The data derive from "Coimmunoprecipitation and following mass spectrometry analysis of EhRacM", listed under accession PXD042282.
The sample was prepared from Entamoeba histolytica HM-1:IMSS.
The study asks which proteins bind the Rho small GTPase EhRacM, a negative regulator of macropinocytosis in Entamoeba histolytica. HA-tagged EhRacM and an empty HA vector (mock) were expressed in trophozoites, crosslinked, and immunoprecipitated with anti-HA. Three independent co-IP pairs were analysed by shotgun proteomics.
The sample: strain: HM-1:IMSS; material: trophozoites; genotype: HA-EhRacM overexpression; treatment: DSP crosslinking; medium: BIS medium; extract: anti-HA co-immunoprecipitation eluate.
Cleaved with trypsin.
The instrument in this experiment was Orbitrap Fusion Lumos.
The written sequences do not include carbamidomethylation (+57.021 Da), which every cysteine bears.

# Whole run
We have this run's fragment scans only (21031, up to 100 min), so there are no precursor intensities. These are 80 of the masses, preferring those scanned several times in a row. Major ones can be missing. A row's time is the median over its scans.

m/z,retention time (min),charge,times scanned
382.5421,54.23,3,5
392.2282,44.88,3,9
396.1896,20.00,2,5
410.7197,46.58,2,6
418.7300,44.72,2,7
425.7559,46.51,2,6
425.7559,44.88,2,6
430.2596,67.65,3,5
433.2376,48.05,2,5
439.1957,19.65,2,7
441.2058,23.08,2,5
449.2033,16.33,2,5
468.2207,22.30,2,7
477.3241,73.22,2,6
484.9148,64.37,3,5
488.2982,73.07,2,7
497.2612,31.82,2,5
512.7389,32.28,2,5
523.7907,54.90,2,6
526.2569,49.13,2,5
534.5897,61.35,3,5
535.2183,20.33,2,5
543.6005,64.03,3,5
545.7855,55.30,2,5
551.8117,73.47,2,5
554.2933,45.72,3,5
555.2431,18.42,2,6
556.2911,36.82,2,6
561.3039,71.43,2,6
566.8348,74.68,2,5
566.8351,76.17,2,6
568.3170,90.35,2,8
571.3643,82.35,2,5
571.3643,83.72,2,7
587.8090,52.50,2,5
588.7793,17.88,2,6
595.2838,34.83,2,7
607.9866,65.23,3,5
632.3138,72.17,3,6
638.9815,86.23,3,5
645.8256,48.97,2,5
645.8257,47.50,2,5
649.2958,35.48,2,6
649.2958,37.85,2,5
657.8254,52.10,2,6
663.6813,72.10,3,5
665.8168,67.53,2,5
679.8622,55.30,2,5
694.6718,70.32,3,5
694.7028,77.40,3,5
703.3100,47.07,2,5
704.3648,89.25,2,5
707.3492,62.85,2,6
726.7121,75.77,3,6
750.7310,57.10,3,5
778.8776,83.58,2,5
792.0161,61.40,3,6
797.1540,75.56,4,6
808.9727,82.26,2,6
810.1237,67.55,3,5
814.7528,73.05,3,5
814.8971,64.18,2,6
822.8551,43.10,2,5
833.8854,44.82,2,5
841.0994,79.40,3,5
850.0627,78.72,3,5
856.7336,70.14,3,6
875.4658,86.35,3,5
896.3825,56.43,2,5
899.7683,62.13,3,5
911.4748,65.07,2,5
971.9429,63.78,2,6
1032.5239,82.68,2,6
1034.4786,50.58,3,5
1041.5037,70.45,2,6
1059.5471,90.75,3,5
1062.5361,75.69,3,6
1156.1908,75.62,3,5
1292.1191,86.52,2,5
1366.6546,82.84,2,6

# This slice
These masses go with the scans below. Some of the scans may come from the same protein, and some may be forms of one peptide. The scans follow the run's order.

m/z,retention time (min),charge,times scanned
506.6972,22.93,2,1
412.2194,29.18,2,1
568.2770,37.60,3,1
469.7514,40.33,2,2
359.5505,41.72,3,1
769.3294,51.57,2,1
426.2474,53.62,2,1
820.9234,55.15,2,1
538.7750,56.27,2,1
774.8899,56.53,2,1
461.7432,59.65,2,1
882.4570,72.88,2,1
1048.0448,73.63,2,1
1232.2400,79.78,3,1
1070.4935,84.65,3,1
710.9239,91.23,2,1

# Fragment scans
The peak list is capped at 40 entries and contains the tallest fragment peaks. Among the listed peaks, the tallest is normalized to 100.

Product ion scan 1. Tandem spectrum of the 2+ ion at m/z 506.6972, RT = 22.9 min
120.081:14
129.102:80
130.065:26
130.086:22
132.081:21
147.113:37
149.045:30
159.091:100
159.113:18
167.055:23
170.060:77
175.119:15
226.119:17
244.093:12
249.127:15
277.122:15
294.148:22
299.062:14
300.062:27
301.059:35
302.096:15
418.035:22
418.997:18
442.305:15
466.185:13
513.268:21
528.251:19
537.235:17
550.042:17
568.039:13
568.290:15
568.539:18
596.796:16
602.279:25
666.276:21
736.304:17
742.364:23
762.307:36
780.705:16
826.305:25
Fragment matches:
147.11	y1 +K
537.24	y4 +M[+15.9949]NE
666.28	y5 +E
826.31	y6 +C
129.10	y1-H2O
130.09	y1-NH3
602.28	y5-CH4SO
762.31	y6-CH4SO
159.09	immonium W
Likeliest peptide: WCEM[+15.9949]NEK
Probability correct: 0.99
From: Coronin (EHI_122800, C4M5M6)

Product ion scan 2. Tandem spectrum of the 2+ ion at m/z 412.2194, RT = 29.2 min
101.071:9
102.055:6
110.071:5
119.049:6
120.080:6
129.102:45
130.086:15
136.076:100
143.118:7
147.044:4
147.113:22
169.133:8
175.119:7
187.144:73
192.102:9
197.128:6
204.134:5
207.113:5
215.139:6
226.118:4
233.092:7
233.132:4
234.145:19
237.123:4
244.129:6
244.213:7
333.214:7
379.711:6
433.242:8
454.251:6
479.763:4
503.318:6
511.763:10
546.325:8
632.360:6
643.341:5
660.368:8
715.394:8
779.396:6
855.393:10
Fragment matches:
147.11	y1 +K
204.13	y2 +G
433.24	y4 +TQ
546.33	y5 +L
660.37	y6 +N
129.10	y1-H2O
130.09	y1-NH3
643.34	y6-NH3
101.07	immonium Q
136.08	immonium Y
Likeliest peptide: YNLTQGK
Probability correct: 0.90
From: Coronin (EHI_122800, C4M5M6)
Probable second peptide in the scan: TLDKM[+15.9949]EGIVSK, 3+, precursor 412.89. Ions: b2 215.14, y2 234.15, y3 333.21, y5 503.32, y6 632.36, y7 779.40

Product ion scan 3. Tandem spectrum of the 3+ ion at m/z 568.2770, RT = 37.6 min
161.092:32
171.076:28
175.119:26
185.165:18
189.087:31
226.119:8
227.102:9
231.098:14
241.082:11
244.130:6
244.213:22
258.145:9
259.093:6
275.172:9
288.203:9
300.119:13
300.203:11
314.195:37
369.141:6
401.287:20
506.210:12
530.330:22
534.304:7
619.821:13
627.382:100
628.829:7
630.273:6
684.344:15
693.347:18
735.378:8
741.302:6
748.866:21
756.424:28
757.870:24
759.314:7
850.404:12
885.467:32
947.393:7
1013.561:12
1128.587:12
Fragment matches:
175.12	y1 +R
288.20	y2 +I
401.29	y3 +I
530.33	y4 +E
627.38	y5 +P
314.20	y5++
756.42	y6 +E
885.47	y7 +E
1013.56	y8 +K
1128.59	y9 +D
628.83	y10++ +Q
693.35	y11++ +E
757.87	y12++ +E
189.09	b2 +ST
947.39	b8
619.82	y10-H2O++
684.34	y11-H2O++
748.87	y12-H2O++
171.08	b2-H2O
300.12	b3-H2O
161.09	a2
227.10	int. EP
231.10	int. TE
241.08	int. EE-H2O
244.13	int. DK
258.15	int. KE
259.09	int. EE
Likeliest peptide: STEEQDKEEPEIIR
Probability correct: 0.99
From: Coronin (EHI_122800, C4M5M6)

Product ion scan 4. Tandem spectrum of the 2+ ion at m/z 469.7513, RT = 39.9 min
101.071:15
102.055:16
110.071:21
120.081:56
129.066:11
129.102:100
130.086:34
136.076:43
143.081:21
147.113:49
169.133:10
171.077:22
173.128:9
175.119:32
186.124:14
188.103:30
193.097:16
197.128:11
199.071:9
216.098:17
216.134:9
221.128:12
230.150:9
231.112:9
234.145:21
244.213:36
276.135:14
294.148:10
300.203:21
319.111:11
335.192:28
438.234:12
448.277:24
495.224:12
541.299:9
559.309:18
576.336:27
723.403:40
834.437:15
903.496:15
Fragment matches:
147.11	y1 +K
234.15	y2 +S
335.19	y3 +T
448.28	y4 +L
576.34	y5 +Q
723.40	y6 +F
216.10	b2 +NT
129.10	y1-H2O
130.09	y1-NH3
216.13	y2-H2O
559.31	y5-NH3
199.07	b2-NH3
188.10	a2
276.14	int. FQ
101.07	immonium Q
120.08	immonium F
Likeliest peptide: NTFQLTSK
Probability correct: 0.99
From: Coronin (EHI_122800, C4M5M6)

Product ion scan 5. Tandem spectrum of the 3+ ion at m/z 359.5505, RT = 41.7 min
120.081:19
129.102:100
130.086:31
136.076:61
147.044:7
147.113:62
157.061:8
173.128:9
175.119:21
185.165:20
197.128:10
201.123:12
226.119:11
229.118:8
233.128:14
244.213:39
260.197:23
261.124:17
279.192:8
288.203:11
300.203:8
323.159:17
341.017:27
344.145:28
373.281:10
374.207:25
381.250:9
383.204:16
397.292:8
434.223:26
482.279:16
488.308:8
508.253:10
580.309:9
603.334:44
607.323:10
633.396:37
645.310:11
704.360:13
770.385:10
Fragment matches:
147.11	y1 +K
260.20	y2 +I
373.28	y3 +L
633.40	y5 +PY
381.25	y6++ +K
482.28	y8++ +SD
201.12	b2 +IS
704.36	b6
129.10	y1-H2O
130.09	y1-NH3
173.13	a2
374.21	int. PYL
136.08	immonium Y
Likeliest peptide: ISDKPYLIK
Probability correct: 0.99
From: Coronin (EHI_122800, C4M5M6)

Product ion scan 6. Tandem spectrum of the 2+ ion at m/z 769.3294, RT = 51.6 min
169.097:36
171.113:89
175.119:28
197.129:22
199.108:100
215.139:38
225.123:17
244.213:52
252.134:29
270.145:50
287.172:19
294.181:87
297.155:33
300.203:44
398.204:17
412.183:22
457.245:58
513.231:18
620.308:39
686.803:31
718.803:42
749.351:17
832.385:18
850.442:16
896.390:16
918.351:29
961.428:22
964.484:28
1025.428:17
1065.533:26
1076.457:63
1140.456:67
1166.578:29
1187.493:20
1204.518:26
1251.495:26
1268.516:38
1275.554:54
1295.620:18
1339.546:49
Fragment matches:
294.18	y2 +FK
457.25	y3 +Y
620.31	y4 +Y
749.35	y5 +E
896.39	y6 +M[+15.9949]
1025.43	y7 +E
1140.46	y8 +D
1268.52	y9 +Q
1339.55	y10 +A
718.80	y11++ +P
199.11	b2 +TP
270.15	b3 +A
398.20	b4 +Q
513.23	b5 +D
918.35	b8 +EM[+15.9949]E
832.39	y6-CH4SO
961.43	y7-CH4SO
1076.46	y8-CH4SO
1204.52	y9-CH4SO
1251.50	y9-NH3
1275.55	y10-CH4SO
686.80	y11-CH4SO++
252.13	b3-H2O
171.11	a2
169.10	int. PA
297.16	int. PAQ
412.18	int. PAQD
Likeliest peptide: TPAQDEM[+15.9949]EYYFK
Probability correct: 0.99
From: Coronin (EHI_122800, C4M5M6)
Probable second peptide in the scan: EIETTNAETQVFR, 2+, precursor 769.38. Ions: y1 175.12, y7 850.44, y8 964.48, y9 1065.53, y10 1166.58, y11 1295.62

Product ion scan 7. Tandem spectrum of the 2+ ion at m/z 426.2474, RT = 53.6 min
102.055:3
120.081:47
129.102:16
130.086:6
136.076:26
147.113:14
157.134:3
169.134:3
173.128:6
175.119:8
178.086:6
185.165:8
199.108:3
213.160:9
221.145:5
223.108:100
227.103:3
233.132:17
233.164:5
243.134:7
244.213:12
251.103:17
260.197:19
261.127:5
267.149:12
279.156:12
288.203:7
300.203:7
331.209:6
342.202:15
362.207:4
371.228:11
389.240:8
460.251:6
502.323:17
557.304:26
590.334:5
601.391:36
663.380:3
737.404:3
Fragment matches:
147.11	y1 +K
260.20	y2 +L
389.24	y3 +E
502.32	y4 +I
601.39	y5 +V
251.10	b2 +SY
129.10	y1-H2O
130.09	y1-NH3
371.23	y3-H2O
223.11	a2
185.17	int. VI-CO
213.16	int. VI
243.13	int. IE
342.20	int. VIE
102.06	immonium E
136.08	immonium Y
Likeliest peptide: SYVIELK
Probability correct: 0.99
From: Coronin (EHI_122800, C4M5M6)

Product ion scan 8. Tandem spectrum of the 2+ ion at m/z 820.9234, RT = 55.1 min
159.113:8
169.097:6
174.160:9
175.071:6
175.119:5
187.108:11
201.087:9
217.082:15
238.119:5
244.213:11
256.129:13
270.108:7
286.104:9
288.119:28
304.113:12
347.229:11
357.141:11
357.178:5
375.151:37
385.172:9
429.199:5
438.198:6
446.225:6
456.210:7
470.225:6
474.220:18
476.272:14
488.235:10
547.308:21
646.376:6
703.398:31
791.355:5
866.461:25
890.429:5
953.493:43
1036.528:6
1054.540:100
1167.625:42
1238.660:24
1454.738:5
Fragment matches:
347.23	y3 +TVK
476.27	y4 +E
547.31	y5 +A
646.38	y6 +V
703.40	y7 +G
866.46	y8 +Y
953.49	y9 +S
1054.54	y10 +T
1167.63	y11 +I
1238.66	y12 +A
1454.74	y14 +SE
187.11	b2 +VS
474.22	b5 +SEA
1036.53	y10-H2O
169.10	b2-H2O
256.13	b3-H2O
385.17	b4-H2O
456.21	b5-H2O
159.11	a2
446.23	a5
175.07	int. SS
201.09	int. EA
217.08	int. SE
270.11	int. SEA-H2O
286.10	int. SSE-H2O
288.12	int. SEA
304.11	int. SSE
357.18	int. GVAE
375.15	int. SSEA
Likeliest peptide: VSSEAITSYGVAETVK
Probability correct: 0.99
From: Coronin (EHI_122800, C4M5M6)

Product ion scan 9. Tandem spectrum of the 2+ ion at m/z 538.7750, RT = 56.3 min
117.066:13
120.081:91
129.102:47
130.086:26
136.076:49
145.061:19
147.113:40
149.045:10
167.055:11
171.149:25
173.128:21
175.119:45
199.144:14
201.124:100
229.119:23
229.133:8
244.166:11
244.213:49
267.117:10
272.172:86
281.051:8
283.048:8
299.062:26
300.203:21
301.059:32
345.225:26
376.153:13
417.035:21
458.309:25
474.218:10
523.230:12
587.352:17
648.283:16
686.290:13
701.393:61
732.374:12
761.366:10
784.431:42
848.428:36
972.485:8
Fragment matches:
175.12	y1 +R
345.23	y3 +GI
458.31	y4 +L
587.35	y5 +E
701.39	y6 +N
848.43	y7 +M[+15.9949]
229.12	b2 +DI
376.15	b3 +M[+15.9949]
784.43	y7-CH4SO
201.12	a2
Likeliest peptide: DIM[+15.9949]NELGIR
Probability correct: 0.99
From: Coronin (EHI_122800, C4M5M6)

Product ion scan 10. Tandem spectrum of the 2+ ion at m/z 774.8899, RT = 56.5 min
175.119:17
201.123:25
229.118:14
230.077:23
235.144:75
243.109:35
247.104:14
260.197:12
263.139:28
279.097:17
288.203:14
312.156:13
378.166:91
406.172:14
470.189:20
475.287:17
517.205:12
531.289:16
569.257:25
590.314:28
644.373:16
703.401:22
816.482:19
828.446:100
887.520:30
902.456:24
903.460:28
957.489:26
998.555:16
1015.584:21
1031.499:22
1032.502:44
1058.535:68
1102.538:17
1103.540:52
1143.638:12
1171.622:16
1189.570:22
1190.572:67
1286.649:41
Fragment matches:
260.20	y2 +IK
828.45	y7
957.49	y8 +E
1058.54	y9 +T
1171.62	y10 +I
1286.65	y11 +D
263.14	b2 +VY
378.17	b3 +D
235.14	a2
470.19	int. EPNE
569.26	int. PNEEV
Likeliest peptide: VYDITEPNEEVIK
Probability correct: 0.90
From: Coronin (EHI_122800, C4M5M6)
Probable second peptide in the scan: DNQSAEEELNELR, 2+, precursor 773.85. Ions: y1 175.12, b2 230.08, y2 288.20, y4 531.29, y5 644.37, y7 902.46, y8 1031.50, y9 1102.54, y10 1189.57

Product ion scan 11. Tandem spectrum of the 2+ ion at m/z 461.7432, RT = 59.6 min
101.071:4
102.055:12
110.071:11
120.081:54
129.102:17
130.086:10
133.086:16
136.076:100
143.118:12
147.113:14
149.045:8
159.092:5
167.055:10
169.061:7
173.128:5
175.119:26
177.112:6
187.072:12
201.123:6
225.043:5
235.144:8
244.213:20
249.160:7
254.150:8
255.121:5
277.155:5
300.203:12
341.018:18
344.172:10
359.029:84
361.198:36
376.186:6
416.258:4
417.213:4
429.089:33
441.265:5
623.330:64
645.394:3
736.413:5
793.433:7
Fragment matches:
175.12	y1 +R
361.20	y2 +W
623.33	y4 +YV
736.41	y5 +I
793.43	y6 +G
187.07	b2 +EG
344.17	y2-NH3
169.06	b2-H2O
102.06	a1
249.16	int. IY-CO
277.16	int. IY
136.08	immonium Y
159.09	immonium W
Likeliest peptide: EGIYVWR
Probability correct: 0.99
From: Coronin (EHI_122800, C4M5M6)

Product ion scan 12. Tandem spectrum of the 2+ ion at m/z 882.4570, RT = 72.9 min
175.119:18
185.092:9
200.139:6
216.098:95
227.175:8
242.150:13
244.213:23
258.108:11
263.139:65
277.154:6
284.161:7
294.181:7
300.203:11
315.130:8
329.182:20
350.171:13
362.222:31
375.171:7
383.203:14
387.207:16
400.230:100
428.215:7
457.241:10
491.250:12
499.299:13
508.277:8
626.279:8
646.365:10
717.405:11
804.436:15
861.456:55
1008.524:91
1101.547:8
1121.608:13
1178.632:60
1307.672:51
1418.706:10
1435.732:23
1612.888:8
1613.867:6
Fragment matches:
175.12	y1 +R
400.23	y3 +PQ
499.30	y4 +V
646.37	y5 +F
717.41	y6 +A
804.44	y7 +S
861.46	y8 +G
1008.52	y9 +F
1121.61	y10 +I
1178.63	y11 +G
1307.67	y12 +E
1435.73	y13 +Q
216.10	b2 +TN
329.18	b3 +I
457.24	b4 +Q
383.20	y3-NH3
1418.71	y13-NH3
626.28	b6-NH3
242.15	int. IQ
258.11	int. QE
315.13	int. QEG
428.22	int. IQEG
Likeliest peptide: TNIQEGIFGSAFVPQR
Probability correct: 0.99
From: Coronin (EHI_122800, C4M5M6)

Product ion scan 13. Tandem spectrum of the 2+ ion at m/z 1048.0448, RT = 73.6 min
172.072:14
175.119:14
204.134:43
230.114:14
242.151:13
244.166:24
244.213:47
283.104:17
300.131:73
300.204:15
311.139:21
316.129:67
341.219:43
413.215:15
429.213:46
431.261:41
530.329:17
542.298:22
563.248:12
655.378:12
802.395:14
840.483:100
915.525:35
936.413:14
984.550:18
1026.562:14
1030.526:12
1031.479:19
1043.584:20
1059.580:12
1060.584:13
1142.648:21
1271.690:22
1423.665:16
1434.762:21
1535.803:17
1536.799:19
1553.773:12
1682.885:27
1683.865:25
Fragment matches:
204.13	y2 +GK
431.26	y4 +NL
530.33	y5 +V
915.53	y9
1043.58	y10 +Q
1142.65	y11 +V
1271.69	y12 +E
1434.76	y13 +Y
1535.80	y14 +T
1682.89	y15 +F
172.07	b2 +GN
300.13	b3 +Q
413.22	b4 +I
1026.56	y10-NH3
283.10	b3-NH3
936.41	b8-NH3
242.15	int. QI
1536.80	y14 isotope
Likeliest peptide: GNQIFTYEVQGTNLVNLGK
Probability correct: 0.99
From: Coronin (EHI_122800, C4M5M6)

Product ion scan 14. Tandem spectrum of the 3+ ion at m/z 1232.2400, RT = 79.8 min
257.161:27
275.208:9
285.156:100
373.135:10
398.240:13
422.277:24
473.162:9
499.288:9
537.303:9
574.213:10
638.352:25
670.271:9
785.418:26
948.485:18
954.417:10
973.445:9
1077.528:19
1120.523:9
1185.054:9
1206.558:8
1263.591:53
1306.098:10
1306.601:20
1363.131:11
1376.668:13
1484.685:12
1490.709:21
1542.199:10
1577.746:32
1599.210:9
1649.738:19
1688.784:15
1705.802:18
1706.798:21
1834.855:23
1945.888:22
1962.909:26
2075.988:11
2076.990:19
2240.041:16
Fragment matches:
275.21	y2 +KK
422.28	y3 +F
537.30	y4 +D
638.35	y5 +T
785.42	y6 +F
948.49	y7 +Y
1077.53	y8 +E
1206.56	y9 +E
1263.59	y10 +G
1376.67	y11 +L
1490.71	y12 +N
1577.75	y13 +S
1705.80	y14 +Q
1834.86	y15 +E
1962.91	y16 +Q
2075.99	y17 +I
1306.10	y21++
285.16	b3 +GNI
398.24	b4 +L
499.29	b5 +T
1688.78	y14-NH3
1945.89	y16-NH3
973.45	y16-NH3++
954.42	b9-NH3
257.16	a3
373.14	int. NEE
473.16	int. NDNE
1306.60	y21++ isotope
1706.80	y14 isotope
2076.99	y17 isotope
Likeliest peptide: GNILTNDNEINEEYIQEQSNLGEEYFTDFKK
Probability correct: 0.99
From: Coronin (EHI_122800, C4M5M6)

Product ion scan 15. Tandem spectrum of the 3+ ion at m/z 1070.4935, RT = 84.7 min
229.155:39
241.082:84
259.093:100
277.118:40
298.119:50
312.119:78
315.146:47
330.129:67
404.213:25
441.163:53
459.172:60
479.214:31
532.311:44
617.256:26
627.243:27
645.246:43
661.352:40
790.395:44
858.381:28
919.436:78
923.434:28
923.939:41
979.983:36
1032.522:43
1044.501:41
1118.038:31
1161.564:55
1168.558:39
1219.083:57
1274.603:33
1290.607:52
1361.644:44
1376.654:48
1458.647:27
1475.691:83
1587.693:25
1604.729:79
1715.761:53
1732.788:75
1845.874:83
Fragment matches:
404.21	y3 +QEK
532.31	y4 +K
661.35	y5 +E
790.40	y6 +E
919.44	y7 +E
1032.52	y8 +I
1161.56	y9 +E
1290.61	y10 +E
1361.64	y11 +A
1475.69	y12 +N
1604.73	y13 +E
1732.79	y14 +Q
1845.87	y15 +L
923.43	y15++
979.98	y16++ +I
1044.50	y17++ +E
1118.04	y18++ +F
1168.56	y19++ +T
1219.08	y20++ +T
330.13	b3 +EAE
459.17	b4 +E
645.25	b5 +W
1458.65	y12-NH3
1587.69	y13-NH3
1715.76	y14-NH3
858.38	y14-NH3++
1274.60	y21-NH3++
312.12	b3-H2O
441.16	b4-H2O
627.24	b5-H2O
617.26	a5
241.08	int. EE-H2O
259.09	int. EE
277.12	int. FE
315.15	int. WQ
479.21	int. TTFE
923.94	y15++ isotope
Likeliest peptide: EAEEWQTTFEILQENAEEIEEEKQEK
Probability correct: 0.95
From: Coronin (EHI_122800, C4M5M6)

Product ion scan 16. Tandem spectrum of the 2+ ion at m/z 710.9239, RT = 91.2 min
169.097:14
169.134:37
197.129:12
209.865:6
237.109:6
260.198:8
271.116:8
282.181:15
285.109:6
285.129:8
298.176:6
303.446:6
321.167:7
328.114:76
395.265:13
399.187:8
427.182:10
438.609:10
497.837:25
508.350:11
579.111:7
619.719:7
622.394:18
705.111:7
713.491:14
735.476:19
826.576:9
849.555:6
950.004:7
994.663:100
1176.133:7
Fragment matches:
260.20	y2 +LK
713.49	y6
826.58	y7 +I
994.66	y9 +PA
497.84	y9++
328.11	b3 +DDP
427.18	b4 +V
399.19	a4
169.10	int. PA
169.13	int. PV-CO
197.13	int. PV
282.18	int. PAI
395.27	int. PAII
508.35	int. PAIII
622.39	int. PAIIIN
Likeliest peptide: DDPVPAIIINILK
Probability correct: 0.90
From: Coronin (EHI_122800, C4M5M6)

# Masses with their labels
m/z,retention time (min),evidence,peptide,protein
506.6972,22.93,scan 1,WCEM[+15.9949]NEK,Coronin (C4M5M6)
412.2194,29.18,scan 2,YNLTQGK,Coronin (C4M5M6)
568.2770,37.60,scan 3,STEEQDKEEPEIIR,Coronin (C4M5M6)
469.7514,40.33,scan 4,NTFQLTSK,Coronin (C4M5M6)
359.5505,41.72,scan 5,ISDKPYLIK,Coronin (C4M5M6)
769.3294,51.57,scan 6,TPAQDEM[+15.9949]EYYFK,Coronin (C4M5M6)
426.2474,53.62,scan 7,SYVIELK,Coronin (C4M5M6)
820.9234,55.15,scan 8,VSSEAITSYGVAETVK,Coronin (C4M5M6)
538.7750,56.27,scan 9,DIM[+15.9949]NELGIR,Coronin (C4M5M6)
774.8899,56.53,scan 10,VYDITEPNEEVIK,Coronin (C4M5M6)
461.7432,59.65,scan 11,EGIYVWR,Coronin (C4M5M6)
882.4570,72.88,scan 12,TNIQEGIFGSAFVPQR,Coronin (C4M5M6)
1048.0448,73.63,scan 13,GNQIFTYEVQGTNLVNLGK,Coronin (C4M5M6)
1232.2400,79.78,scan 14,GNILTNDNEINEEYIQEQSNLGEEYFTDFKK,Coronin (C4M5M6)
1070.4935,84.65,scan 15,EAEEWQTTFEILQENAEEIEEEKQEK,Coronin (C4M5M6)
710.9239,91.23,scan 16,DDPVPAIIINILK,Coronin (C4M5M6)

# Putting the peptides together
- Scans 1, 2, 3, 4, 5, 6, 7, 8, 9, 10, 11, 12, 13, 14, 15 and 16: 16 peptides of Coronin (EHI_122800, C4M5M6). These scans cover residues 79-87, 166-178, 215-230, 296-330, 449-455, 482-488, 497-509, 554-579, 664-671, 712-723, 807-846, 866-872, 888-894 and 962-975 of its 1602 residues.